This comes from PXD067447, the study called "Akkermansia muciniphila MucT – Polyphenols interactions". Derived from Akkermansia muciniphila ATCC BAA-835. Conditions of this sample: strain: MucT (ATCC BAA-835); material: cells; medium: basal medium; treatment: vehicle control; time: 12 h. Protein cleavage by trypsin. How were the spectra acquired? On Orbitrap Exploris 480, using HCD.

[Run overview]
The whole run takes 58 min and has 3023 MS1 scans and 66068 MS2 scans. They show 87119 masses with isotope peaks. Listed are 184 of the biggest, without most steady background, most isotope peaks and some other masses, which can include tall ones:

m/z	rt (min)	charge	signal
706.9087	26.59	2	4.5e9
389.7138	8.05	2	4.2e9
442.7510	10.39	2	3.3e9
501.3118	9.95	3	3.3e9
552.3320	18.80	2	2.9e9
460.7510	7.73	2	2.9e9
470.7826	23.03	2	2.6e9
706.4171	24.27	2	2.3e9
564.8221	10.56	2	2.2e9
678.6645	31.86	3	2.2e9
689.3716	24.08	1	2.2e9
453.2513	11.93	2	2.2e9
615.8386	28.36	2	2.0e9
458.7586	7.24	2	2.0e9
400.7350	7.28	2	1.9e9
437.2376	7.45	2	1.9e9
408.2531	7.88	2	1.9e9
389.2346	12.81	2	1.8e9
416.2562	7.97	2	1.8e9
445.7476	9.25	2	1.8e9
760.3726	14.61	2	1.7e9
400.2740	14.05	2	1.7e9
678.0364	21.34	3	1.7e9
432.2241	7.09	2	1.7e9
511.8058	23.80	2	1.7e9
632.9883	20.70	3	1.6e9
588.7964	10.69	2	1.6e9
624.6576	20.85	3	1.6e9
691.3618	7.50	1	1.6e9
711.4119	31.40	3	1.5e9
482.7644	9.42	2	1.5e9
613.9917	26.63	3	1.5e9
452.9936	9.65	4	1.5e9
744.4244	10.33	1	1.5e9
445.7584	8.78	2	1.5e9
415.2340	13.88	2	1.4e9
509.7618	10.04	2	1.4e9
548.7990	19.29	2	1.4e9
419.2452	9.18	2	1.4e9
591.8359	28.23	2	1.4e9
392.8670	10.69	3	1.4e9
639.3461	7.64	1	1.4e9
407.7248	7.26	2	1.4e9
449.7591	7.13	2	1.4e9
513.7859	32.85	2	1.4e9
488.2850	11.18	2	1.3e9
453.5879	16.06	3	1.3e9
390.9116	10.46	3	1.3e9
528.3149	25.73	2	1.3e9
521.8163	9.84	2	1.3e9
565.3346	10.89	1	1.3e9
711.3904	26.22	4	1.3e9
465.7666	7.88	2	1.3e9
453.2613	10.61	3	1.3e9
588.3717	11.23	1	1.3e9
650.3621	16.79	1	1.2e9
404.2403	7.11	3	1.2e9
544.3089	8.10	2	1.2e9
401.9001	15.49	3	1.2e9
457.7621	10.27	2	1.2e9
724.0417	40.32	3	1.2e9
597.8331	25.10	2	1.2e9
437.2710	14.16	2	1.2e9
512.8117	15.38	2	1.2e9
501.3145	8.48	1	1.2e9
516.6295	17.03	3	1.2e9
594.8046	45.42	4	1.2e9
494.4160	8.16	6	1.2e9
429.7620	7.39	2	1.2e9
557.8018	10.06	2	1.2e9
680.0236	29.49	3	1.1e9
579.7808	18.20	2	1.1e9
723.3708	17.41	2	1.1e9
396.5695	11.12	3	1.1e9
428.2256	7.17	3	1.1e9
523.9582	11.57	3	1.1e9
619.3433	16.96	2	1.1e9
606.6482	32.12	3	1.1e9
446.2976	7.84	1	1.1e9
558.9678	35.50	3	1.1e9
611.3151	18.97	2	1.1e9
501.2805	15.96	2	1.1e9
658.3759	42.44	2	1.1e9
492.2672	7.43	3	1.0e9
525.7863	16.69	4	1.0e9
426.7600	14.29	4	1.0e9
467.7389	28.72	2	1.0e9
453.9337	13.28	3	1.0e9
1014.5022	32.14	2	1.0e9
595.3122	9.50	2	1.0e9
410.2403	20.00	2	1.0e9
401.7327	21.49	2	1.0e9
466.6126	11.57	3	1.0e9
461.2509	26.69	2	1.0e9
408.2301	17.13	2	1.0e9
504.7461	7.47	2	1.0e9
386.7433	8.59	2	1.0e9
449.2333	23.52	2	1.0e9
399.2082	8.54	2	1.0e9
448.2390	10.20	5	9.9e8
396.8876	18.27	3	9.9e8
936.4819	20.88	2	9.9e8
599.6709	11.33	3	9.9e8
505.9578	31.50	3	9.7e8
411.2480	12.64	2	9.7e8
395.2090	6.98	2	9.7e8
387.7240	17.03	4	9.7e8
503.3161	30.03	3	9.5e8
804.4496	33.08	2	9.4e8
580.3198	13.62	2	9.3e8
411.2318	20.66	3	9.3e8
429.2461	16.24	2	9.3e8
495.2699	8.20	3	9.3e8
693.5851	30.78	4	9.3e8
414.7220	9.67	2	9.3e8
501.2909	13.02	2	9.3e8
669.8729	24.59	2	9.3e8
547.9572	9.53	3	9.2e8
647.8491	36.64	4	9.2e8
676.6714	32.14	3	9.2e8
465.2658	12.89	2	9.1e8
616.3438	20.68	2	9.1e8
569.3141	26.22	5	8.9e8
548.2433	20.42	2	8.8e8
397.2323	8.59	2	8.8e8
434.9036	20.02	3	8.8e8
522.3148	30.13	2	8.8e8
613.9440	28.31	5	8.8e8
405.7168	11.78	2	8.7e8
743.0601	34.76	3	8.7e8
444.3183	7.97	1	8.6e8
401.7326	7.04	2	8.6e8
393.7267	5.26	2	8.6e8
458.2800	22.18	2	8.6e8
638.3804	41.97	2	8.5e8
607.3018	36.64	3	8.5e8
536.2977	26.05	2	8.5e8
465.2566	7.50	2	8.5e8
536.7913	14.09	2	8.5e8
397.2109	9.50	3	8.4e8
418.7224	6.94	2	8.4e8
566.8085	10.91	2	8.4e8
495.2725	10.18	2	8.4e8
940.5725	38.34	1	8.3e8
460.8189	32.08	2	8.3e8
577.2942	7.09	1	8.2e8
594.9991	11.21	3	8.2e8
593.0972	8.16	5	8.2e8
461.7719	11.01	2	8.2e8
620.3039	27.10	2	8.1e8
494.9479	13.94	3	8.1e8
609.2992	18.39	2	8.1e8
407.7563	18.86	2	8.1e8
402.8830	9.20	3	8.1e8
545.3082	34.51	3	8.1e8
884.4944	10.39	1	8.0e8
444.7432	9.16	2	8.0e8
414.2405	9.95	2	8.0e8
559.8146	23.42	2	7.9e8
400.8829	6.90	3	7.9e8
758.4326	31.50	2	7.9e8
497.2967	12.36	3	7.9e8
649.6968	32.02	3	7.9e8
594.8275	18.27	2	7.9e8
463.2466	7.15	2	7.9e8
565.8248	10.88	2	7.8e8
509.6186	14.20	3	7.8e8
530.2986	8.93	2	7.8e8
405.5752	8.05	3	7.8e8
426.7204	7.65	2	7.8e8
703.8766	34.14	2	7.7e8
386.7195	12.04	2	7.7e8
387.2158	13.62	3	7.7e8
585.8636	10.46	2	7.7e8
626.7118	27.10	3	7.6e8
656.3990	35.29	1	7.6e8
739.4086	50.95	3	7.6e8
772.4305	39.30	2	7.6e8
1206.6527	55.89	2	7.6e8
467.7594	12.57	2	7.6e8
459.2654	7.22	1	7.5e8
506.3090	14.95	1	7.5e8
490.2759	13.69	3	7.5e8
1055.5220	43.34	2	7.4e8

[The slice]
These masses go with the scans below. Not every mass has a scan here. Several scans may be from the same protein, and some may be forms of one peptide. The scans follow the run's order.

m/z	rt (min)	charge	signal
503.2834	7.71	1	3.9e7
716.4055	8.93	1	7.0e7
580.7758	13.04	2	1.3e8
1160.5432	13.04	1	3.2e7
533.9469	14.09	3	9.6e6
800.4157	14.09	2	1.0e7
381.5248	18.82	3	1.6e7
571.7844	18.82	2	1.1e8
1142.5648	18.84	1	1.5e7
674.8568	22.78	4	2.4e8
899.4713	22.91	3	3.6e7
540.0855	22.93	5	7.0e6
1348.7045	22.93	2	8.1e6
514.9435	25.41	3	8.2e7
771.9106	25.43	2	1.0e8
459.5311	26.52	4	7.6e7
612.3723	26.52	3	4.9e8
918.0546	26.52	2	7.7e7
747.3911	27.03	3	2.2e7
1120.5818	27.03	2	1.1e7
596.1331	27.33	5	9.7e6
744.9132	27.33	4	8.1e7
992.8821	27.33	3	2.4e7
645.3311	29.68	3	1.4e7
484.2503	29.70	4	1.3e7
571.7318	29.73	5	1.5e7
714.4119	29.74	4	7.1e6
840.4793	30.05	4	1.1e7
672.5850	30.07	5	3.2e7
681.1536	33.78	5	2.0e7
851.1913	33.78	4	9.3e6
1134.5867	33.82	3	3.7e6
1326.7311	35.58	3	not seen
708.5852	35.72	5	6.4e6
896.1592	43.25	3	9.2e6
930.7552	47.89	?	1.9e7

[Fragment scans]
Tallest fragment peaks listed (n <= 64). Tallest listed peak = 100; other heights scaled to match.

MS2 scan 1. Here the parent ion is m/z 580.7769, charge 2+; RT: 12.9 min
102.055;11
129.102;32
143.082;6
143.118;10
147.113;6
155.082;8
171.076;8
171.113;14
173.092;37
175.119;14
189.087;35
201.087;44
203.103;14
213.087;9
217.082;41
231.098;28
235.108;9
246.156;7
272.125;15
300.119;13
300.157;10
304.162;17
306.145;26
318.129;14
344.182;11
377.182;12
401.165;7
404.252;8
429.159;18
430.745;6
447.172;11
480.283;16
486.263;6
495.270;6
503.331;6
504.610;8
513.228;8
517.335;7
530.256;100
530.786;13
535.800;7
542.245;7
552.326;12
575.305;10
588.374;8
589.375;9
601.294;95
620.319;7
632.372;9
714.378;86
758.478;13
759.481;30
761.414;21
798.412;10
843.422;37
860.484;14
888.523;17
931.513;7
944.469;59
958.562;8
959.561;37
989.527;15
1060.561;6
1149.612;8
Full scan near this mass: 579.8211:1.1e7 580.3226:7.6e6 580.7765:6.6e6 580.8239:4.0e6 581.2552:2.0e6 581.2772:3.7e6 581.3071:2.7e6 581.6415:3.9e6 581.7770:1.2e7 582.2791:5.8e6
Best hit: SETELAPEER, 0.99
From: DNA-directed RNA polymerase subunit beta (rpoB, B2UQY2)
Fragment matches:
y4: 530.256
y5: 601.294
y6: 714.378
y8: 944.469
b2: 217.082
y7: 843.422
a2: 189.087
ET internal: 231.098
b4-H2O: 429.159
y2: 304.162
y1: 175.119
b3: 318.129
ET-CO internal: 203.103
b3-H2O: 300.119
b4: 447.172
TEL internal: 344.182
immonium E: 102.055
ET-H2O internal: 213.087
y4-NH3: 513.228
b5-H2O: 542.245

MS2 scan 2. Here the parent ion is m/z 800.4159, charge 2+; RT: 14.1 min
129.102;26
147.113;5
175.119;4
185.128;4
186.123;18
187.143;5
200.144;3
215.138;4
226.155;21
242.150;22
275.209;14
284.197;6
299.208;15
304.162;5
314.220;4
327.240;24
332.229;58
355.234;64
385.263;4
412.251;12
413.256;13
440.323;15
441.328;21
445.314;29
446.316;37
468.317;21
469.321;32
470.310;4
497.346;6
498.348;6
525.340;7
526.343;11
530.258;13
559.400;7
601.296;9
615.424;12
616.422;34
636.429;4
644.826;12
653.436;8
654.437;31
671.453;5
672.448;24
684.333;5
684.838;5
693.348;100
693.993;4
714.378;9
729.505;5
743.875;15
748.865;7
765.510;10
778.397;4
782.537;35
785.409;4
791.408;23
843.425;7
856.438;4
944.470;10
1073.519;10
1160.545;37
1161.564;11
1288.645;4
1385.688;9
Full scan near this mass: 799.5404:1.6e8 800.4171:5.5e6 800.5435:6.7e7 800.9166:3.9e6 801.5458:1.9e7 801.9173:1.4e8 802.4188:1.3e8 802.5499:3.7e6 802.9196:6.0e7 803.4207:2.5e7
Against scan 1, the neutral mass is about 439.28 Da heavier. The peaks in common include scan 1's y1, y2, y4, y5, y6, y7 and y8.
Best hit: ITPKSETELAPEER, 0.99
From: DNA-directed RNA polymerase subunit beta (rpoB, B2UQY2)
Fragment matches:
y12++: 693.348
y10: 1160.545
p-H2O++: 791.408
y13++: 743.875
y4: 530.258
y11++: 644.826
y8: 944.470
y9: 1073.519
y6: 714.378
y5: 601.296
y12: 1385.688
y7: 843.425
a3: 284.197
y12-NH3++: 684.838
y2: 304.162
a2: 187.143
y11: 1288.645
b2: 215.138
y1: 175.119

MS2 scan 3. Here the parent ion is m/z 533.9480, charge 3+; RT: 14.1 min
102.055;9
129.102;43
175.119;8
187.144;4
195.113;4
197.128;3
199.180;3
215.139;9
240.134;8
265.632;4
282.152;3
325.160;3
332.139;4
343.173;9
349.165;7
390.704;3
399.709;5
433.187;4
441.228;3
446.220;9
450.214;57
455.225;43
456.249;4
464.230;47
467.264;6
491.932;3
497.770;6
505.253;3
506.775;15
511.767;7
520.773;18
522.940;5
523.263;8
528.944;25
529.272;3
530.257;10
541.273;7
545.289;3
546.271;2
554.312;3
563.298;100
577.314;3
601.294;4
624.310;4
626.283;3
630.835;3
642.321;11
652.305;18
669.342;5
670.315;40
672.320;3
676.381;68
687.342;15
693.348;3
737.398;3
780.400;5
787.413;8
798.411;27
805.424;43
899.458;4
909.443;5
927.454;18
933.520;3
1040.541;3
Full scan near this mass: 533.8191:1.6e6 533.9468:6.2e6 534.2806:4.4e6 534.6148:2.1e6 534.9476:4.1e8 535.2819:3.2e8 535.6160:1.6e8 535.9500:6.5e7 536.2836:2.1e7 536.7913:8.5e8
The same neutral mass as scan 2, in a different charge state and at about the same time. Recurring here: that scan's b2, y1, y4, y5 and y12++.
Best hit: ITPKSETELAPEER, 0.90
From: DNA-directed RNA polymerase subunit beta (rpoB, B2UQY2)
Fragment matches:
y4: 530.257
b2: 215.139
immonium E: 102.055
y1: 175.119
a2: 187.144
y4++: 265.632
y5: 601.294
b2-H2O: 197.128
y12++: 693.348

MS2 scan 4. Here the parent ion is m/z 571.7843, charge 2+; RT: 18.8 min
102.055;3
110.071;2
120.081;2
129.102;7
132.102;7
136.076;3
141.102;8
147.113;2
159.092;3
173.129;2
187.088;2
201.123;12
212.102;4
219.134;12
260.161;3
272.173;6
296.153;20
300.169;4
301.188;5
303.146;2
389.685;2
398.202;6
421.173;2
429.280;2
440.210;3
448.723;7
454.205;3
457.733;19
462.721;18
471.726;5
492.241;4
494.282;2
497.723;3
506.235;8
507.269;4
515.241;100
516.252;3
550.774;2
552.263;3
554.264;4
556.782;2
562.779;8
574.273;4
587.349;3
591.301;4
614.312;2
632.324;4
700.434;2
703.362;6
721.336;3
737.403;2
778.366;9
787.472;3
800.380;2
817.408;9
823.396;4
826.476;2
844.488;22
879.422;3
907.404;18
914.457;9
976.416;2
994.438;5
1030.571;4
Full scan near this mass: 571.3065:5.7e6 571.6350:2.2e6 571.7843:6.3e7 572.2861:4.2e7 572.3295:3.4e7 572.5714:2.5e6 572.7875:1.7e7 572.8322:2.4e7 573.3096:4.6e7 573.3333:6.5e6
Best hit: DIPNAGDEALK, 0.85; alternatively YRRDFGESL, 0.10
From: DNA-directed RNA polymerase subunit beta (rpoB, B2UQY2)
Fragment matches (first sequence):
y9++: 457.733
a2: 201.123
y9: 914.457
y8: 817.408
p-H2O++: 562.779
y9-H2O++: 448.723
y1-H2O: 129.102
y7: 703.362
y6: 632.324
immonium E: 102.055
b4: 440.210
y8-NH3: 800.380
y1: 147.113
y6-H2O: 614.312
Probable second peptide in the scan: IWGSLSAKPGK, 2+, precursor 572.33. Ions: b2 300.169, y3 301.188, y4 429.280, y6 587.349, y7 700.434, y8 787.472, y9 844.488, y10 1030.571

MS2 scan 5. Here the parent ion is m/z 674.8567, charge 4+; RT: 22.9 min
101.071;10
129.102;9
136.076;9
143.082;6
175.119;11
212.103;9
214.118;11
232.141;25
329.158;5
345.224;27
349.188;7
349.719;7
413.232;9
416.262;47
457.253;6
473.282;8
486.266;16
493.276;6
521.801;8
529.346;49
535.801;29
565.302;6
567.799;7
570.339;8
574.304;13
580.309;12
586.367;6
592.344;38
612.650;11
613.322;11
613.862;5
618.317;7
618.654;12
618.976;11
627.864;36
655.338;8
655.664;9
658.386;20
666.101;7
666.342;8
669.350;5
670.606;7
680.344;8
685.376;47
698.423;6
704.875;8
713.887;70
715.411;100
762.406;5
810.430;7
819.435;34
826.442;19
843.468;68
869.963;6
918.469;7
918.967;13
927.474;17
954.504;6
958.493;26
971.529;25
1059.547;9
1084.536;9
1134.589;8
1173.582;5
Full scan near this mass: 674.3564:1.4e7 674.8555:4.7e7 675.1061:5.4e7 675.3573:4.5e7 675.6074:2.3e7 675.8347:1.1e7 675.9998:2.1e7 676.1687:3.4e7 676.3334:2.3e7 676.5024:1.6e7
Best hit: RGDKIKTGDVLADGPNTDQGELALGR, 0.99
From: DNA-directed RNA polymerase subunit beta (rpoB, B2UQY2)
Fragment matches:
y7: 715.411
b14++: 713.887
y8: 843.468
y5: 529.346
y4: 416.262
b13++: 685.376
b11++: 592.344
b12++: 627.864
b16++: 819.435
b10++: 535.801
y3: 345.224
y9: 958.493
y2: 232.141
b9: 971.529
y6: 658.386
y8-NH3: 826.442
b18++: 927.474
b9++: 486.266
b18-NH3++: 918.967
b18+++: 618.654
b17+++: 580.309
y1: 175.119
immonium Q: 101.071
y8-H2O++: 413.232
y10: 1059.547
b21++: 1084.536
PN internal: 212.103
b14-H2O++: 704.875
b20+++: 680.344
b5: 570.339
b6++: 349.719
b18-H2O++: 918.469
b16-H2O++: 810.430
p-NH3++++: 670.606
b9-NH3: 954.504
b4: 457.253
b17++: 869.963
b3: 329.158
y11: 1173.582
b15++: 762.406

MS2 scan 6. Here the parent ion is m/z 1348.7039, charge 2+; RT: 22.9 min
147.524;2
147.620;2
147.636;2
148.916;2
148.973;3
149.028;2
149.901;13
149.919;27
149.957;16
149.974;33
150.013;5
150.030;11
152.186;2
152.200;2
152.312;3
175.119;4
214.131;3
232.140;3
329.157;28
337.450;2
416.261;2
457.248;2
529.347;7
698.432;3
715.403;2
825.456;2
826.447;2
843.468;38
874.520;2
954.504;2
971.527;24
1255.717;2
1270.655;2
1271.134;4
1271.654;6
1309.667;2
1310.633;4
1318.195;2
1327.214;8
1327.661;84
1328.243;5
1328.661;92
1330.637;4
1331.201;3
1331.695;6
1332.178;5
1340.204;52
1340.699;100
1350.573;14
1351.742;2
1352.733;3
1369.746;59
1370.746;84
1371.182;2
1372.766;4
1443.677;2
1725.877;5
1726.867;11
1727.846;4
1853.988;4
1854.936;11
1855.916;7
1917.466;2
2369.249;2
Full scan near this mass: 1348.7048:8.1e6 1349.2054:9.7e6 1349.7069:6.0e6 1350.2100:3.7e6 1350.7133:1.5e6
The same neutral mass as scan 5, in a different charge state and at about the same time. Shared peaks include scan 5's b4, b9, y1, y2, y4, y5, y7 and y8.
Best hit: RGDKIKTGDVLADGPNTDQGELALGR, 0.99
From: DNA-directed RNA polymerase subunit beta (rpoB, B2UQY2)
Fragment matches:
y13 iso1: 1328.661
y13: 1327.661
b13 iso1: 1370.746
b13: 1369.746
y8: 843.468
b3: 329.157
b9: 971.527
y5: 529.347
y17: 1725.877
y1: 175.119
y13-NH3: 1310.633
b6: 698.432
y2: 232.140
b2: 214.131
b9-NH3: 954.504
y7: 715.403
y8-NH3: 826.447
y4: 416.261
b13-H2O: 1351.742
b4: 457.248
y8-H2O: 825.456

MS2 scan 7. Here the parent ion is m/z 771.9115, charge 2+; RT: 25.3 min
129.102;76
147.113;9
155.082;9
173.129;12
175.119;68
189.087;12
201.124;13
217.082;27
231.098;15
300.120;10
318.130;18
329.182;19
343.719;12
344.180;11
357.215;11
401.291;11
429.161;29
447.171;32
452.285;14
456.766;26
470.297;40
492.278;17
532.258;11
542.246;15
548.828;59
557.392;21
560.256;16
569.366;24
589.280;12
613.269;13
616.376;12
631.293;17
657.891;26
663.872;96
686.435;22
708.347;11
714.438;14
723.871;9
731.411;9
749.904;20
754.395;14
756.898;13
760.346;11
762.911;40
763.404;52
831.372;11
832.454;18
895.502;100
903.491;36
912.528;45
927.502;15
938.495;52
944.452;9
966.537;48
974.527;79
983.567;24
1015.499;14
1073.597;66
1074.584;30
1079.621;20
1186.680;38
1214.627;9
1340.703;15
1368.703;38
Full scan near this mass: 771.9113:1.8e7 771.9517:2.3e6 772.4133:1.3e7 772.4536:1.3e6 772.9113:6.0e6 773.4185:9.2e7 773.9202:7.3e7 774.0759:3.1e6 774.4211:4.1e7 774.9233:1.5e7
Relative to scan 1, the neutral mass is about 382.27 Da heavier. The peaks in common include that scan's b2, b3, b4 and y1. Moved by the same mass: scan 1's y2 to 686.435 (y5 here), y4 to 912.528 (y7 here), y5 to 983.567 (y8 here).
Best hit: SETELAPEERLLR, 0.99
From: DNA-directed RNA polymerase subunit beta (rpoB, B2UQY2)
Fragment matches:
y7-NH3: 895.502
y11++: 663.872
y1: 175.119
y9++: 548.828
p-NH3++: 763.404
y8-NH3: 966.537
y7: 912.528
p-H2O++: 762.911
b12: 1368.703
b4: 447.171
b4-H2O: 429.161
b2: 217.082
y7++: 456.766
y8: 983.567
y5: 686.435
y4: 557.392
y9-NH3: 1079.621
b3: 318.130
b6: 631.293
b5: 560.256
b5-H2O: 542.246
ET internal: 231.098
a12: 1340.703
a2: 189.087
TEL internal: 344.180
a5: 532.258
y3: 401.291
b3-H2O: 300.120
Probable second peptide in the scan: DLKLVAATDAERLK, 2+, precursor 771.95. Ions: y1 147.113, b3 357.215, b4 470.297, b5 569.366, y5 616.376, y7 832.454, y8 903.491, y9 974.527, y10 1073.597, y11 1186.680

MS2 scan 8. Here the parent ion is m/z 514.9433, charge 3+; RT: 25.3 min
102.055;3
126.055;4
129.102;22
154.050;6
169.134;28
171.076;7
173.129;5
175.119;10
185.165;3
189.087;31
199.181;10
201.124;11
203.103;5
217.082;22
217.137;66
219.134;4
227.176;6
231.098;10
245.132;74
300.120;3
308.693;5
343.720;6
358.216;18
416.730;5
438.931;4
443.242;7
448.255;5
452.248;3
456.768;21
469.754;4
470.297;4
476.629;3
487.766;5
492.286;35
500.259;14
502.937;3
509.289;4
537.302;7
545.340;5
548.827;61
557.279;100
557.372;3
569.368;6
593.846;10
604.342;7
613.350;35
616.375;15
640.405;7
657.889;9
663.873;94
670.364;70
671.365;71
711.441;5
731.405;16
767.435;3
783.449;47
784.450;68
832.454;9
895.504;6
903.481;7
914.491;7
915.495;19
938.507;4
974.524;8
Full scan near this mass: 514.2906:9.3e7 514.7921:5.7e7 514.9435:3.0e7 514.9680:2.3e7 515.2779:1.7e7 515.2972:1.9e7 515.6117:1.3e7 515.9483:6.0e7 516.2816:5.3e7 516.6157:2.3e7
The same neutral mass as scan 7, at another charge and at about the same time. Shared peaks include that scan's b2, y1, y7++, y9++ and y11++.
Best hit: SETELAPEERLLR, 0.99
From: DNA-directed RNA polymerase subunit beta (rpoB, B2UQY2)
Fragment matches:
y11++: 663.873
y9++: 548.827
y10++: 613.350
y8++: 492.286
a2: 189.087
b2: 217.082
y7++: 456.768
y1: 175.119
y10-H2O++: 604.342
y5++: 343.720
y7-NH3: 895.504
y7-NH3++: 448.255
b3-H2O: 300.120
immonium E: 102.055
Probable second peptide in the scan: DLKLVAATDAERLK, 3+, precursor 514.97. Ions: b4 470.297, y4 545.340, b5 569.368, y5 616.375, b6 640.405, b7 711.441, y6 731.405, y7 832.454, y9 974.524

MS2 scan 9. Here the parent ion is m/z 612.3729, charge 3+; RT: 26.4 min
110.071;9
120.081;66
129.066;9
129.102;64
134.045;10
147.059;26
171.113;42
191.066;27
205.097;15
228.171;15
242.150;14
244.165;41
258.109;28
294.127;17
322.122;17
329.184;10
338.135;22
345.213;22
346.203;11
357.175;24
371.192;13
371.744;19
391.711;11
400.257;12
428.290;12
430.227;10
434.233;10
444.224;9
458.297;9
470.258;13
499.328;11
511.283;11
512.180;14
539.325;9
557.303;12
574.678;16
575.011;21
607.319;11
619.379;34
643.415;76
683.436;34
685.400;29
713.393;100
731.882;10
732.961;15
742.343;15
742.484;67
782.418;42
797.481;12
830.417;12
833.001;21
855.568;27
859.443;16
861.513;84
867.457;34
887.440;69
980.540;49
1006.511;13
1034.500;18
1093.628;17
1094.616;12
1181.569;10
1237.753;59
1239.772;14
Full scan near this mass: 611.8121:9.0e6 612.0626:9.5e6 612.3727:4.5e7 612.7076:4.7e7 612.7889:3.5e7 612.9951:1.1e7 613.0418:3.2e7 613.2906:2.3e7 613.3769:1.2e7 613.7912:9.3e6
Best hit: IGAEVKPGDILVGKITPK, 0.99
From: DNA-directed RNA polymerase subunit beta (rpoB, B2UQY2)
Fragment matches:
y17++: 861.513
y6: 643.415
y7: 742.484
y1-H2O: 129.102
y12: 1237.753
b10: 980.540
b2: 171.113
y2: 244.165
y12++: 619.379
b9: 867.457
GAE internal: 258.109
y8: 855.568
GAEV internal: 357.175
y3: 345.213
y16++: 833.001
y17+++ iso1: 575.011
y7++: 371.744
b11: 1093.628
y17+++: 574.678
VK internal: 228.171
y14++: 732.961
b3: 242.150
b4: 371.192
b5: 470.258
y15++: 797.481
y8++: 428.290
GKIT internal: 400.257
b9++: 434.233
y4: 458.297
GA internal: 129.066

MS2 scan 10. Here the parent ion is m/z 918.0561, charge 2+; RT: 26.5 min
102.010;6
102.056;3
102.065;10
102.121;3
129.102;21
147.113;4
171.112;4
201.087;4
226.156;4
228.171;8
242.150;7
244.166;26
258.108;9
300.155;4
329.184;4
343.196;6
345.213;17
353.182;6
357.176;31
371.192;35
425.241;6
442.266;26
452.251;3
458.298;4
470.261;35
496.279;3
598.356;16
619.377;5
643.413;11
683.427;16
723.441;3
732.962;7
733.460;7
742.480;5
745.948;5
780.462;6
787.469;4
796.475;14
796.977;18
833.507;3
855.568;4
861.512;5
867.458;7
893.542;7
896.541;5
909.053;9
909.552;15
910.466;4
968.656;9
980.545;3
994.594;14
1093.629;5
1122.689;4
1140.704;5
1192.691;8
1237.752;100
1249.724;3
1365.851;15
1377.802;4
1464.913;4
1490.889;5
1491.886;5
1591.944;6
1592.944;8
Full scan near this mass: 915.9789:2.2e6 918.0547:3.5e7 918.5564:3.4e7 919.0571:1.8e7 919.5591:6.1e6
The same neutral mass as scan 9, at another charge and at about the same time. The peaks in common include that scan's y4, y6, y7, y8, y12, y12++, y14++ and y17++.
Best hit: IGAEVKPGDILVGKITPK, 0.99
From: DNA-directed RNA polymerase subunit beta (rpoB, B2UQY2)
Fragment matches:
y12: 1237.752
b4: 371.192
b5: 470.261
GAEV internal: 357.176
y2: 244.166
a5: 442.266
y1-H2O: 129.102
b16++ iso1: 796.977
y3: 345.213
b6: 598.356
y13++: 683.427
y13: 1365.851
p-H2O++ iso1: 909.552
b16++: 796.475
y6: 643.413
GAE internal: 258.108
y9: 968.656
p-H2O++: 909.053
b16 iso1: 1592.944
VK internal: 228.171
b12: 1192.691
y14++ iso1: 733.460
b3: 242.150
y14++: 732.962
b9: 867.458
b16: 1591.944
a4: 343.196
b4-H2O: 353.182
b11: 1093.629
b15++: 745.948
b15 iso1: 1491.886
y7: 742.480
y17++: 861.512
b15: 1490.889
y12++: 619.377
y11: 1140.704
AEV internal: 300.155
b14: 1377.802
b2: 171.112
b16-H2O++: 787.469
y2-H2O: 226.156
y4: 458.298
y14: 1464.913
y8: 855.568
AE internal: 201.087
y1: 147.113
y11-H2O: 1122.689
immonium E: 102.056
b5-H2O: 452.251
b10: 980.545
PGDIL internal: 496.279
b13: 1249.724

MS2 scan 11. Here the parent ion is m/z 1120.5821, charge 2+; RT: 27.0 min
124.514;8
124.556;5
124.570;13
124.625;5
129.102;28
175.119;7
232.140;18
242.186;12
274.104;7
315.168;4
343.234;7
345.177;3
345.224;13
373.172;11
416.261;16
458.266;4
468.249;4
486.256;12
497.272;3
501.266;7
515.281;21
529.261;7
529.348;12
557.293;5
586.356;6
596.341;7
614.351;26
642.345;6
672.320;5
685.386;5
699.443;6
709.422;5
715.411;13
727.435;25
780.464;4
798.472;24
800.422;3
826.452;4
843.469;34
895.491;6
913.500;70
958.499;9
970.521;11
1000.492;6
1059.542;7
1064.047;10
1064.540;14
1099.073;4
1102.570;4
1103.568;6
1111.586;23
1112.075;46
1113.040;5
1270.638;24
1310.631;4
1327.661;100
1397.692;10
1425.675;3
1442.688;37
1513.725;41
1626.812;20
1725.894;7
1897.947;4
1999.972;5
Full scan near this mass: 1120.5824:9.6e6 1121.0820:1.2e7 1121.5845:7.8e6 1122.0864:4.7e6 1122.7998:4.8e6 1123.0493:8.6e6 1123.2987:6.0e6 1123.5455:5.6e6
Against scan 6, the neutral mass is about 456.24 Da lighter. Shared peaks include scan 6's y1, y2, y4, y5, y7, y8 and y13. Shifted by that mass: that scan's b6 to 242.186 (b2 here), b9 to 515.281 (b5 here), b13 to 913.500 (b9 here).
Best hit: IKTGDVLADGPNTDQGELALGR, 0.99
From: DNA-directed RNA polymerase subunit beta (rpoB, B2UQY2)
Fragment matches:
y13: 1327.661
b9: 913.500
p-NH3++: 1112.075
y15: 1513.725
y14: 1442.688
y8: 843.469
b6: 614.351
b7: 727.435
y12: 1270.638
b8: 798.472
b5: 515.281
y16: 1626.812
y2: 232.140
y4: 416.261
y21++ iso1: 1064.540
y7: 715.411
y3: 345.224
b2: 242.186
y5: 529.348
TGDV internal: 373.172
b10: 970.521
b14: 1397.692
y21++: 1064.047
y9: 958.499
TGD internal: 274.104
b6-H2O: 596.341
y10: 1059.542
y1: 175.119
b3: 343.234
a7: 699.443
a6: 586.356
b9-H2O: 895.491
b7-H2O: 709.422
y13-NH3: 1310.631
b8-H2O: 780.464
b5-H2O: 497.272

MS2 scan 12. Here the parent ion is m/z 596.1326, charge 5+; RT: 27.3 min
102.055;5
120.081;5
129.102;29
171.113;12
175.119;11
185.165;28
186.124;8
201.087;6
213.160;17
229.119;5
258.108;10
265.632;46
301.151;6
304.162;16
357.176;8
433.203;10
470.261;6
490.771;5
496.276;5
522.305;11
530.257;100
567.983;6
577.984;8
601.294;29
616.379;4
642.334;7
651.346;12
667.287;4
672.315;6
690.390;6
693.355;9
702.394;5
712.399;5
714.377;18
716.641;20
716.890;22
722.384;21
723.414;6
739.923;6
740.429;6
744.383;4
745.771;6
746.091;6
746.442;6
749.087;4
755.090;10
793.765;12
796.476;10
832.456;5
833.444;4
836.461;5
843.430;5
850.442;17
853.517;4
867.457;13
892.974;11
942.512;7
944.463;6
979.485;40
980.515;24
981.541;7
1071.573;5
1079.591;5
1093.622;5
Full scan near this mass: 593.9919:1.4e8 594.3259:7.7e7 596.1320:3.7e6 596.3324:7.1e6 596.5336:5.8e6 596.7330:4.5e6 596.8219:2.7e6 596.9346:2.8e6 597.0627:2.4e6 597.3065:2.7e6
Against scan 10, this peptide measures about 1141.53 Da heavier. The peaks in common include scan 10's b2, b5, b9, b11 and b16++.
Best hit: IGAEVKPGDILVGKITPKSETELAPEER, 0.99
From: DNA-directed RNA polymerase subunit beta (rpoB, B2UQY2)
Fragment matches:
y4: 530.257
y4++: 265.632
y5: 601.294
LV-CO internal: 185.165
y6: 714.377
LV internal: 213.160
y2: 304.162
b9: 867.457
b2: 171.113
y22+++: 793.765
y16++: 892.974
y1: 175.119
b16++: 796.476
GAE internal: 258.108
y3: 433.203
b22+++: 755.090
y12++: 693.355
GK internal: 186.124
GAEV internal: 357.176
y17++: 942.512
y5++: 301.151
b5: 470.261
AE internal: 201.087
PKSETE internal: 672.315
y8: 944.463
y23+++: 836.461
EV internal: 229.119
b11: 1093.622
b10++: 490.771
immonium E: 102.055
PGDIL internal: 496.276

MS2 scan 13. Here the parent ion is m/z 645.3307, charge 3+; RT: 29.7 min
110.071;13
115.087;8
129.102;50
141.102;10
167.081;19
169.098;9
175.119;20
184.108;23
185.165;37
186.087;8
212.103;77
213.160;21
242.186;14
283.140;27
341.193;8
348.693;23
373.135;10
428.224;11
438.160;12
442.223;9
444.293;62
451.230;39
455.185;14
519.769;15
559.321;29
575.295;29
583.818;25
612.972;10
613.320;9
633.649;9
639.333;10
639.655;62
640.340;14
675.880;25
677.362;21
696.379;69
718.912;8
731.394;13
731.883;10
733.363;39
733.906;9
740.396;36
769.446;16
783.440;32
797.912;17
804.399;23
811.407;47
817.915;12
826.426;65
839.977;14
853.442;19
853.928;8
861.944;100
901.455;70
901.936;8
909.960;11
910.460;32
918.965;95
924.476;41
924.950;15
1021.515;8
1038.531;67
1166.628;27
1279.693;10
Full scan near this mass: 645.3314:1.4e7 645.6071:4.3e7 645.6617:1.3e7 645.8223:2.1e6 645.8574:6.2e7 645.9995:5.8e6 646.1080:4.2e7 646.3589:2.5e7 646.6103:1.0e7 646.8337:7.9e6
Best hit: PNAGDEALKNLDHDGVIR, 0.99
From: DNA-directed RNA polymerase subunit beta (rpoB, B2UQY2)
Fragment matches:
y16++: 861.944
y17++: 918.965
b2: 212.103
y6: 696.379
y9: 1038.531
y15++: 826.426
y4: 444.293
p-NH3+++: 639.655
y7: 811.407
VI-CO internal: 185.165
y13++: 740.396
y17-NH3++: 910.460
y5: 559.321
y10: 1166.628
b3: 283.140
y12++: 675.880
y10++: 583.818
y6++: 348.693
a2: 184.108
VI internal: 213.160
y1: 175.119
y14++: 797.912
y9++: 519.769
LK internal: 242.186
b5: 455.185
y13-H2O++: 731.394
immonium H: 110.071
y15-NH3++: 817.915
b5-NH3: 438.160
y17-H2O++: 909.960
y13-NH3++: 731.883
AGDE internal: 373.135
NA internal: 186.087
y9-NH3: 1021.515

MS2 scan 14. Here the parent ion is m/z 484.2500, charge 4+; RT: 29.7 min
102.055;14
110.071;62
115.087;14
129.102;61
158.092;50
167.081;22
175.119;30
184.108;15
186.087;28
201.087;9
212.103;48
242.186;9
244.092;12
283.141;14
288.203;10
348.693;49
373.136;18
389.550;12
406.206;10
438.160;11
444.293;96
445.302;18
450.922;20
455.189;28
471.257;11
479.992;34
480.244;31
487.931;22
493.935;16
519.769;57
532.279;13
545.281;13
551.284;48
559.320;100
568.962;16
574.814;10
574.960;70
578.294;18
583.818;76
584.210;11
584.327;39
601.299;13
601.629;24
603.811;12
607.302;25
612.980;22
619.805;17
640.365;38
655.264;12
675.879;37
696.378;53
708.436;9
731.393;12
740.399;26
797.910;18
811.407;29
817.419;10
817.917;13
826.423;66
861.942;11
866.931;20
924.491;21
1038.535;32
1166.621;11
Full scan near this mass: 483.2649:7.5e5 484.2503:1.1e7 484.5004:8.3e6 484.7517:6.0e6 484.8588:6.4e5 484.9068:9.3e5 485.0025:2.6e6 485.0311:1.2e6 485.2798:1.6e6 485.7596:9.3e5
Same neutral mass as scan 13, at another charge and at about the same time. Recurring here: that scan's y9++, y10, y10++, y12++, y13++, y14++, y15++ and y16++.
Best hit: PNAGDEALKNLDHDGVIR, 0.99
From: DNA-directed RNA polymerase subunit beta (rpoB, B2UQY2)
Fragment matches:
y5: 559.320
y4: 444.293
y10++: 583.818
y16+++: 574.960
y15++: 826.423
immonium H: 110.071
y9++: 519.769
y6: 696.378
y1-NH3: 158.092
y6++: 348.693
b2: 212.103
y15+++: 551.284
y11++: 640.365
y12++: 675.879
p-NH3++++: 479.992
y9: 1038.535
p-NH3++++ iso1: 480.244
y1: 175.119
y7: 811.407
NA internal: 186.087
b5: 455.189
y13++: 740.399
y17+++: 612.980
y8: 924.491
y12+++: 450.922
AGDE internal: 373.136
y14++: 797.910
b12++: 619.805
y13+++: 493.935
a2: 184.108
immonium E: 102.055
b3: 283.141
y15-NH3++: 817.917
y14+++: 532.279
y13-H2O++: 731.393
y10+++: 389.550
AGD internal: 244.092
b7: 655.264
y16++: 861.942
b5-NH3: 438.160
KNLD internal: 471.257
y10: 1166.621
y15-H2O++: 817.419
y2: 288.203
y7++: 406.206
y10-H2O++: 574.814
EA internal: 201.087
LK internal: 242.186

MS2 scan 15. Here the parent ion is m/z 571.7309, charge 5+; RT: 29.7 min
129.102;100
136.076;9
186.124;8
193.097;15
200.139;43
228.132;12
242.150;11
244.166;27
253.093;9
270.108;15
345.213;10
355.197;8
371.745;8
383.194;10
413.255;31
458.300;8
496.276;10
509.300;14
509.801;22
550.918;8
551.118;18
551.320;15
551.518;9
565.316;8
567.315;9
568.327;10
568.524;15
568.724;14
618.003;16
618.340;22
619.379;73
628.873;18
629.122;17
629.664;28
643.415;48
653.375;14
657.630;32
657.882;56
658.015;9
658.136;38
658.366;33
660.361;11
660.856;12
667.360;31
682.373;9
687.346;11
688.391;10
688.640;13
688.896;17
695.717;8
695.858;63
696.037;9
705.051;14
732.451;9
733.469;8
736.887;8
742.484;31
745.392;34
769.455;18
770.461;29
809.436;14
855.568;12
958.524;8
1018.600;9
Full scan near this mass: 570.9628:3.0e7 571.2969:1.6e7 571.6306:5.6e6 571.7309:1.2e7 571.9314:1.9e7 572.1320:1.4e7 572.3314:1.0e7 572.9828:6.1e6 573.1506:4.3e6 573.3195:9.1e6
Compared with scan 10, this peptide measures about 1019.52 Da heavier. Recurring here: scan 10's y2, y3, y4, y6, y7, y8 and y12++.
Best hit: NLDHDGVIRIGAEVKPGDILVGKITPK, 0.90
From: DNA-directed RNA polymerase subunit beta (rpoB, B2UQY2)
Fragment matches:
y1-H2O: 129.102
y12++: 619.379
b13++: 695.858
y6: 643.415
a2: 200.139
b14++: 745.392
y7: 742.484
y12+++: 413.255
b19+++: 667.360
b18+++: 629.664
y2: 244.166
PGD internal: 270.108
p-NH3^5 iso1: 568.524
p-NH3^5 iso2: 568.724
b15++: 809.436
b20+++: 705.051
b2: 228.132
y8: 855.568
b13-NH3++: 687.346
IGA internal: 242.150
PGDI internal: 383.194
p-NH3^5: 568.327
PGDIL internal: 496.276
y3: 345.213
DH internal: 253.093
GK internal: 186.124
y7++: 371.745
y4: 458.300

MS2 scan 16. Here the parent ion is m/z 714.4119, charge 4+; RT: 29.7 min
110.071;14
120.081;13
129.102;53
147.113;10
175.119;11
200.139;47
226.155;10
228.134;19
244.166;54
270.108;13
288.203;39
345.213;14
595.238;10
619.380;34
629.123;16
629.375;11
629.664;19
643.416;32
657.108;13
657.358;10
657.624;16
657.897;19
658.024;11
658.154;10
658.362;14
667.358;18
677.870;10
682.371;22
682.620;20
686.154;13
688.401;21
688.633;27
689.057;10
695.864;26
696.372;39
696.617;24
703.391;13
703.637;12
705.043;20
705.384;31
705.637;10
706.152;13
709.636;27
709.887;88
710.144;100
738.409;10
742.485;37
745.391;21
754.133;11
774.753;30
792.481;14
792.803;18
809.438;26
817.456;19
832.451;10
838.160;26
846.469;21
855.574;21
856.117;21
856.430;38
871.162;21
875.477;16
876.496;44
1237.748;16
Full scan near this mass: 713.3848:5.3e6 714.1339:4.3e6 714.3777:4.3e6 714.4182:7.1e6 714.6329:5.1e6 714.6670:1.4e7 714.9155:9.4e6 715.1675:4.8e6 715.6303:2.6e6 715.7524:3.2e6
Same neutral mass as scan 15, in a different charge state and at about the same time. The peaks in common include scan 15's b19+++, b20+++, y2, y3, y6, y7, y8 and y12++.
Best hit: NLDHDGVIRIGAEVKPGDILVGKITPK, 0.99
From: DNA-directed RNA polymerase subunit beta (rpoB, B2UQY2)
Fragment matches:
p-NH3++++: 710.144
y2: 244.166
y1-H2O: 129.102
a2: 200.139
y25+++: 876.496
y7: 742.485
y12++: 619.380
y6: 643.416
b20+++ iso1: 705.384
b13++: 695.864
b15++: 809.438
y24+++: 838.160
y8: 855.574
b25+++: 871.162
b14++: 745.391
b20+++: 705.043
b18+++: 629.664
b2: 228.134
b19+++: 667.358
y12: 1237.748
y25++++: 657.624
y3: 345.213
immonium H: 110.071
y23+++: 792.481
PGD internal: 270.108
y22+++: 754.133
y2-H2O: 226.155
y1: 147.113

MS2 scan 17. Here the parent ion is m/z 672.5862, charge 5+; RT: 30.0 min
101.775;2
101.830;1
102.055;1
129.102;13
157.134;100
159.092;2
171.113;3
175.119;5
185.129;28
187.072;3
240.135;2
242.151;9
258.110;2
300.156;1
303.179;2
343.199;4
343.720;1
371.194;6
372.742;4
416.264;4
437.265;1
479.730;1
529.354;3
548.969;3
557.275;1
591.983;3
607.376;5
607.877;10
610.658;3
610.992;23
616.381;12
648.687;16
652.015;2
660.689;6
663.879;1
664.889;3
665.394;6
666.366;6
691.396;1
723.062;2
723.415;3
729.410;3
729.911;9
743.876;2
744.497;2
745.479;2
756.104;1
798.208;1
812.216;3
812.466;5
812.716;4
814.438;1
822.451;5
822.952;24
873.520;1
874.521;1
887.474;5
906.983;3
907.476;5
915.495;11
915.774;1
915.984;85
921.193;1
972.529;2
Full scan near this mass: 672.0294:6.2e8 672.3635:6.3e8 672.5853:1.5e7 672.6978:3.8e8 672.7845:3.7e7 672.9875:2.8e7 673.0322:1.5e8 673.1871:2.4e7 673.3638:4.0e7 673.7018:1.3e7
Relative to scan 12, the neutral mass is about 382.27 Da heavier. Shared peaks include scan 12's b2 and y1. Shifted by that mass, divided by the ion's charge: that scan's y22+++ to 921.193 (y25+++ here).
Best hit: IGAEVKPGDILVGKITPKSETELAPEERLLR, 0.90
From: DNA-directed RNA polymerase subunit beta (rpoB, B2UQY2)
Fragment matches:
b3: 242.151
b4: 371.194
y1: 175.119
a4: 343.199
b2: 171.113
y5++: 343.720
y20+++: 756.104
y11++: 663.879
immonium E: 102.055
y25+++: 921.193
Probable second peptide in the scan: AIGEWEDRLAEKSLLQR, 3+, precursor 672.03. Ions: b2 185.129, y2 303.179, y3 416.264, b5 557.275, y5 616.381, y7 873.520

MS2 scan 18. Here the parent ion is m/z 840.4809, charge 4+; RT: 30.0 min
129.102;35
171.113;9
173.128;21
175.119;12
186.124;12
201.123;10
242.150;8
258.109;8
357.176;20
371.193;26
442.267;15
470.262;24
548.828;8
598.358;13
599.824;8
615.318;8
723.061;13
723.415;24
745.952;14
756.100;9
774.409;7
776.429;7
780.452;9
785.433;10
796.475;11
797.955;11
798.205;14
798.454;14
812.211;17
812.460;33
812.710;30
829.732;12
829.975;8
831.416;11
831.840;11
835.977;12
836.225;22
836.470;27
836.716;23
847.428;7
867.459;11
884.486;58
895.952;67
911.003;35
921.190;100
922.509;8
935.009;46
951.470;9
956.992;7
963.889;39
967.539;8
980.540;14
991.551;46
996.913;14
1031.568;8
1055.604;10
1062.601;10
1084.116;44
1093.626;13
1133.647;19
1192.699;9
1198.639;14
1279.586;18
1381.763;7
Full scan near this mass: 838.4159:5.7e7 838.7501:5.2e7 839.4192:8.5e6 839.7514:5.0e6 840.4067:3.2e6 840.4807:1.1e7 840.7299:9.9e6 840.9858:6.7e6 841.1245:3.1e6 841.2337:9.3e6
Same neutral mass as scan 17, at another charge and at about the same time. Shared peaks include that scan's b2, b3, b4, y1, y20+++ and y25+++.
Best hit: IGAEVKPGDILVGKITPKSETELAPEERLLR, 0.99
From: DNA-directed RNA polymerase subunit beta (rpoB, B2UQY2)
Fragment matches:
y25+++: 921.190
y15++: 884.486
y17++: 991.551
y16++: 935.009
y19++: 1084.116
y26+++: 963.889
y30++++ iso1: 812.460
y30++++ iso2: 812.710
p-NH3++++ iso1: 836.470
b4: 371.193
b5: 470.262
p-NH3++++ iso2: 836.716
p-NH3++++: 836.225
GAEV internal: 357.176
y20++: 1133.647
y30++++: 812.211
a5: 442.267
y29++++ iso1: 798.205
y6-NH3: 798.454
b15++: 745.952
y27+++: 996.913
b10: 980.540
b6: 598.358
b11: 1093.626
y1: 175.119
GK internal: 186.124
p-H2O++++: 835.977
y29++++: 797.955
b9: 867.459
b16++: 796.475
y18++: 1055.604
b12: 1192.699
y20+++: 756.100
b2: 171.113
y9++: 548.828
GAE internal: 258.109
b3: 242.150

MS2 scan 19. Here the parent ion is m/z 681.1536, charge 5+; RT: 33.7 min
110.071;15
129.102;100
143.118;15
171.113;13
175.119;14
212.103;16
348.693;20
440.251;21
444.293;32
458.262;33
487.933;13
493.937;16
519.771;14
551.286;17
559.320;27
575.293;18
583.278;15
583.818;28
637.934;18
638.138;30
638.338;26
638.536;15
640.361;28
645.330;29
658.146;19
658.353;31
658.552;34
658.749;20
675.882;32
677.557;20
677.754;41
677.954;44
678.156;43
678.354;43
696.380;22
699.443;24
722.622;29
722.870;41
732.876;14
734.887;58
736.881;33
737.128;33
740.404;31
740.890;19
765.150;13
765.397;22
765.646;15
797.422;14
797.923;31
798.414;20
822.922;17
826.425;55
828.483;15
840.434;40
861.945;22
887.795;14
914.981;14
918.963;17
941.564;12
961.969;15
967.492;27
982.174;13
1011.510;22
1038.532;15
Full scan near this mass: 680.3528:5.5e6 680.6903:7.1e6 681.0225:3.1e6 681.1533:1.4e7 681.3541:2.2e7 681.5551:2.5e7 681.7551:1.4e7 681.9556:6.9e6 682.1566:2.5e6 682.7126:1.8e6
Against scan 14, this peptide measures about 1467.76 Da heavier. Recurring here: that scan's y10++, y11++, y12++, y13++, y13+++, y15++, y15+++ and y16++.
Best hit: DTKLGPEEITRDIPNAGDEALKNLDHDGVIR, 0.99
From: DNA-directed RNA polymerase subunit beta (rpoB, B2UQY2)
Fragment matches:
b13++: 734.887
y15++: 826.425
p-NH3^5 iso1: 677.954
p-NH3^5 iso3: 678.354
p-NH3^5 iso2: 678.156
p-NH3^5: 677.754
b15++: 840.434
b4: 458.262
y4: 444.293
y12++: 675.882
y13++: 740.404
y29^5 iso1: 638.138
y18+++: 645.330
y11++: 640.361
y10++: 583.818
y18++: 967.492
y5: 559.320
y29^5 iso2: 638.338
y16++: 861.945
y6: 696.380
b4-H2O: 440.251
y6++: 348.693
p-H2O^5: 677.557
y30^5: 658.146
y29^5: 637.934
y17++: 918.963
y15+++: 551.286
PN internal: 212.103
y13+++: 493.937
y29^5 iso3: 638.536
immonium H: 110.071
LG-CO internal: 143.118
y9: 1038.532
b18++: 961.969
y9++: 519.771
y24+++: 887.795
y1: 175.119
y27+++: 982.174
LG internal: 171.113

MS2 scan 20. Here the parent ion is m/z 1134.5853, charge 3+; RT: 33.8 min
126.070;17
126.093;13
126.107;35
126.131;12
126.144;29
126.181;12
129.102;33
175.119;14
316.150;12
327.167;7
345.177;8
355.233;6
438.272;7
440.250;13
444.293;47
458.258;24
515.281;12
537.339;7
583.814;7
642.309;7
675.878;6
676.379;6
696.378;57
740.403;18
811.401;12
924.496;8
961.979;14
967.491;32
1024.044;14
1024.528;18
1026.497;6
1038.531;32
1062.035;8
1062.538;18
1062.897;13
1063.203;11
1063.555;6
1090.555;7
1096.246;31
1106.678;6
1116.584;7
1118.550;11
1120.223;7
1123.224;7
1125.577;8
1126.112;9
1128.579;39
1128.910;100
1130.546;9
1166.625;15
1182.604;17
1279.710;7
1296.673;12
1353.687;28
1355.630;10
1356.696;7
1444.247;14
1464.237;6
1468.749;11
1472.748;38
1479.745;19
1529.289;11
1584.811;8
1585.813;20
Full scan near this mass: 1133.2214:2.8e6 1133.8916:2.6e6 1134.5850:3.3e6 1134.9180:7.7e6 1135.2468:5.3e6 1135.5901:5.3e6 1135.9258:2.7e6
The same neutral mass as scan 19, at another charge and at about the same time. The peaks in common include that scan's y1, y4, y6, y9, y10++, y12++, y13++ and y18++.
Best hit: DTKLGPEEITRDIPNAGDEALKNLDHDGVIR, 0.99
From: DNA-directed RNA polymerase subunit beta (rpoB, B2UQY2)
Fragment matches:
p-NH3+++: 1128.910
y6: 696.378
y4: 444.293
p-H2O+++: 1128.579
y27++: 1472.748
y9: 1038.531
y18++: 967.491
y30+++: 1096.246
b25++: 1353.687
b4: 458.258
b27++: 1479.745
y13++: 740.403
b20++ iso1: 1062.538
b22++: 1182.604
y10: 1166.625
y1: 175.119
y19++: 1024.044
b18++: 961.979
y26++: 1444.247
b4-H2O: 440.250
y7: 811.401
b5: 515.281
y28++: 1529.289
b21++: 1118.550
b13: 1468.749
b20++: 1062.035
b3: 345.177
y8: 924.496
y29-NH3++: 1584.811
y11: 1279.710
b3-H2O: 327.167
y10++: 583.814
y27-NH3++: 1464.237
y12++ iso1: 676.379
b19++: 1026.497
y12++: 675.878

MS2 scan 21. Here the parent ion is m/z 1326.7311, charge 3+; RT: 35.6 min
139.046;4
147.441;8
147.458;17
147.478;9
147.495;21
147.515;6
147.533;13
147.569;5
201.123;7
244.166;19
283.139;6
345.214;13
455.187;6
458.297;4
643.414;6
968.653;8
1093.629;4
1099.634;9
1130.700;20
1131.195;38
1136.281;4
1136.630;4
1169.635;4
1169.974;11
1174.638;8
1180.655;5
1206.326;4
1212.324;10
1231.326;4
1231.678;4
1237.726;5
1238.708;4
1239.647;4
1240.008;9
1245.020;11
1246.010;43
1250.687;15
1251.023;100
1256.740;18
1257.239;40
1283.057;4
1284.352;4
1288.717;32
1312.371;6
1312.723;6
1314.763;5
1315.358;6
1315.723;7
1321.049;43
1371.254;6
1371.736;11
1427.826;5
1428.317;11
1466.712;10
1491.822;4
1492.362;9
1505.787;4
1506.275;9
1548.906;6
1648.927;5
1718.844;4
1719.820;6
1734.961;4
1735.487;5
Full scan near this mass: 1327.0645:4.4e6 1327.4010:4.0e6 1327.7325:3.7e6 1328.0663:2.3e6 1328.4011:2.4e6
Compared with scan 16, the neutral mass is about 1123.55 Da heavier. Shared peaks include that scan's y2, y3 and y6.
Best hit: DIPNAGDEALKNLDHDGVIRIGAEVKPGDILVGKITPK, 0.60; alternatively another sequence or form, 0.40
From: DNA-directed RNA polymerase subunit beta (rpoB, B2UQY2), if the peptide is right
Fragment matches:
p-NH3+++: 1321.049
y24++ iso1: 1257.239
y22++ iso1: 1131.195
y22++: 1130.700
y2: 244.166
y24++: 1256.740
y36+++: 1250.687
y3: 345.214
y27++ iso1: 1428.317
b14: 1466.712
y9: 968.653
a2: 201.123
PNAGD internal: 455.187
y6: 643.414
PNA internal: 283.139
y27++: 1427.826
y4: 458.297
b29++: 1505.787

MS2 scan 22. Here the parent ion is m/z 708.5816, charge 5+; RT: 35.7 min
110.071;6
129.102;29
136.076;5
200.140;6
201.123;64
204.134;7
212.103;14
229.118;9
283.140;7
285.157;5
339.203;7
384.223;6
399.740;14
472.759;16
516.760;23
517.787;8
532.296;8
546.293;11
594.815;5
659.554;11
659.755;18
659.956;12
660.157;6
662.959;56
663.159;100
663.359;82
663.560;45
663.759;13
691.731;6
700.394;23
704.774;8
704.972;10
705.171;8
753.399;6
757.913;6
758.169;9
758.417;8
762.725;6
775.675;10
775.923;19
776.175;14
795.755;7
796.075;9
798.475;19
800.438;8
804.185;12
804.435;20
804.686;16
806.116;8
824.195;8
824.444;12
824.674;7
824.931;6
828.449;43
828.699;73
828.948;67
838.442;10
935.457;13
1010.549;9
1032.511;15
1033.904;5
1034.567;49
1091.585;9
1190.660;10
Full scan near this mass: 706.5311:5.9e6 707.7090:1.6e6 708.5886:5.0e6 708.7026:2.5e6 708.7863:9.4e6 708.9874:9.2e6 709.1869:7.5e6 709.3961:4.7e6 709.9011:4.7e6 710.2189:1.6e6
Best hit: DIPNAGDEALKNLDHDGVIRIGAEVKPGDILVGK, 0.60; alternatively another sequence or form, 0.40
From: DNA-directed RNA polymerase subunit beta (rpoB, B2UQY2), if the peptide is right
Fragment matches:
y32^5 iso1: 663.159
y32^5 iso2: 663.359
a2: 201.123
y32^5: 662.959
y32^5 iso3: 663.560
y1-H2O: 129.102
y8: 798.475
y8++: 399.740
p-H2O^5: 704.972
b2: 229.118
p-NH3^5: 705.171
b23+++: 795.755
y2: 204.134
immonium H: 110.071
y20+++: 691.731
y30+++: 1033.904
Probable second peptide in the scan: QVGVPAIVVYMNK, 2+, precursor 709.39. Ions: b3 285.157, b4 384.223, y6 753.399, y9 1034.567, y11 1190.660

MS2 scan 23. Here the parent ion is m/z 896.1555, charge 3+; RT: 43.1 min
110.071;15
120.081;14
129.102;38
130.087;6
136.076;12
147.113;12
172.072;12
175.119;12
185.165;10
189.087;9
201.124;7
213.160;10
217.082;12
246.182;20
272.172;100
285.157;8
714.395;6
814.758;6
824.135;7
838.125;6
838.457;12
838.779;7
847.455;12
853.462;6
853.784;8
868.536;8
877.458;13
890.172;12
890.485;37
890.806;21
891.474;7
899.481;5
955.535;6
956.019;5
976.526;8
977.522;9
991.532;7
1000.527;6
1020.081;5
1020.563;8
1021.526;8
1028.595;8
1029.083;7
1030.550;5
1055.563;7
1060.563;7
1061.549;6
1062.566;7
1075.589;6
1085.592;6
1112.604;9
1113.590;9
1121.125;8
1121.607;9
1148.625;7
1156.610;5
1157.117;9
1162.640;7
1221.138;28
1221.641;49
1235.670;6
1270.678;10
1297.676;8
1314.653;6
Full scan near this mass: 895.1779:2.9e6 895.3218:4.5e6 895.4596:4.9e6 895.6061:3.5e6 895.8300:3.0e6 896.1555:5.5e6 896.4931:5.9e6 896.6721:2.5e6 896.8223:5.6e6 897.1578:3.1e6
Relative to scan 7, the neutral mass is about 1143.64 Da heavier. Shared peaks include that scan's b2. Moved by the same mass, divided by the ion's charge: scan 7's y7++ to 1028.595 (y18++ here), y11++ to 1235.670 (y22++ here).
Best hit: SETELAPEERLLRAIFGEKAAEVK, 0.90
From: DNA-directed RNA polymerase subunit beta (rpoB, B2UQY2)
Fragment matches:
b22++ iso1: 1221.641
y1-H2O: 129.102
p-NH3+++: 890.485
b22++: 1221.138
y2: 246.182
immonium F: 120.081
b2: 217.082
y1: 147.113
b23++: 1270.678
b21++ iso1: 1157.117
b20-NH3++: 1112.604
a2: 189.087
b18++: 1021.526
y18++: 1028.595
y11: 1162.640
b19++: 1085.592
y22++: 1235.670
y1-NH3: 130.087
b21++: 1156.610
y18-NH3++: 1020.081

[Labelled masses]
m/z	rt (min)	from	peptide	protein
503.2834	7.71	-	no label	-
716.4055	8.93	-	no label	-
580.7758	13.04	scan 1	SETELAPEER	rpoB
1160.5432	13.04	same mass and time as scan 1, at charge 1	SETELAPEER	rpoB
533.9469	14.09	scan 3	ITPKSETELAPEER	rpoB
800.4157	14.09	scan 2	ITPKSETELAPEER	rpoB
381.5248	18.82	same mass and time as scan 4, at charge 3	DIPNAGDEALK	rpoB
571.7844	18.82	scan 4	DIPNAGDEALK	rpoB
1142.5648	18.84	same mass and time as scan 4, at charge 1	DIPNAGDEALK	rpoB
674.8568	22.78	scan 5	RGDKIKTGDVLADGPNTDQGELALGR	rpoB
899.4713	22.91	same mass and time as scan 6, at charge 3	RGDKIKTGDVLADGPNTDQGELALGR	rpoB
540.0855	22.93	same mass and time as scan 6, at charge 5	RGDKIKTGDVLADGPNTDQGELALGR	rpoB
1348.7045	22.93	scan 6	RGDKIKTGDVLADGPNTDQGELALGR	rpoB
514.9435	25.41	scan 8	SETELAPEERLLR	rpoB
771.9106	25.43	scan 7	SETELAPEERLLR	rpoB
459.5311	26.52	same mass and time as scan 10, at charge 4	IGAEVKPGDILVGKITPK	rpoB
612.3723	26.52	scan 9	IGAEVKPGDILVGKITPK	rpoB
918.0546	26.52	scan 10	IGAEVKPGDILVGKITPK	rpoB
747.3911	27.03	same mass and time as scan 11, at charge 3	IKTGDVLADGPNTDQGELALGR	rpoB
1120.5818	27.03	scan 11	IKTGDVLADGPNTDQGELALGR	rpoB
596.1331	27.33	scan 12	IGAEVKPGDILVGKITPKSETELAPEER	rpoB
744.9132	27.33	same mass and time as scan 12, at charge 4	IGAEVKPGDILVGKITPKSETELAPEER	rpoB
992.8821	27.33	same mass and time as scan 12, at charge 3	IGAEVKPGDILVGKITPKSETELAPEER	rpoB
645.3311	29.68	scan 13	PNAGDEALKNLDHDGVIR	rpoB
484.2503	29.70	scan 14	PNAGDEALKNLDHDGVIR	rpoB
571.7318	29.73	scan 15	NLDHDGVIRIGAEVKPGDILVGKITPK	rpoB
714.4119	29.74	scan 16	NLDHDGVIRIGAEVKPGDILVGKITPK	rpoB
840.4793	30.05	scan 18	IGAEVKPGDILVGKITPKSETELAPEERLLR	rpoB
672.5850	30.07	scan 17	IGAEVKPGDILVGKITPKSETELAPEERLLR	rpoB
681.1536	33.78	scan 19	DTKLGPEEITRDIPNAGDEALKNLDHDGVIR	rpoB
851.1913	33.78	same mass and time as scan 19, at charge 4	DTKLGPEEITRDIPNAGDEALKNLDHDGVIR	rpoB
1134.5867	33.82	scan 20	DTKLGPEEITRDIPNAGDEALKNLDHDGVIR	rpoB
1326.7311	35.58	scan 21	DIPNAGDEALKNLDHDGVIRIGAEVKPGDILVGKITPK (uncertain)	rpoB, if the peptide is right
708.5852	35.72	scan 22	DIPNAGDEALKNLDHDGVIRIGAEVKPGDILVGK (uncertain)	rpoB, if the peptide is right
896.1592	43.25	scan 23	SETELAPEERLLRAIFGEKAAEVK	rpoB
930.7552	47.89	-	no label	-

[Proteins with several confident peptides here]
- Scans 1, 2, 3, 4, 5, 6, 7, 8, 9, 10, 11, 12, 13, 14, 15, 16, 17, 18, 19, 20 and 23: 13 peptides of DNA-directed RNA polymerase subunit beta (rpoB, B2UQY2). These scans cover residues 721-746 and 790-862 of its 1312 residues. Scans 21 and 22 may belong here too.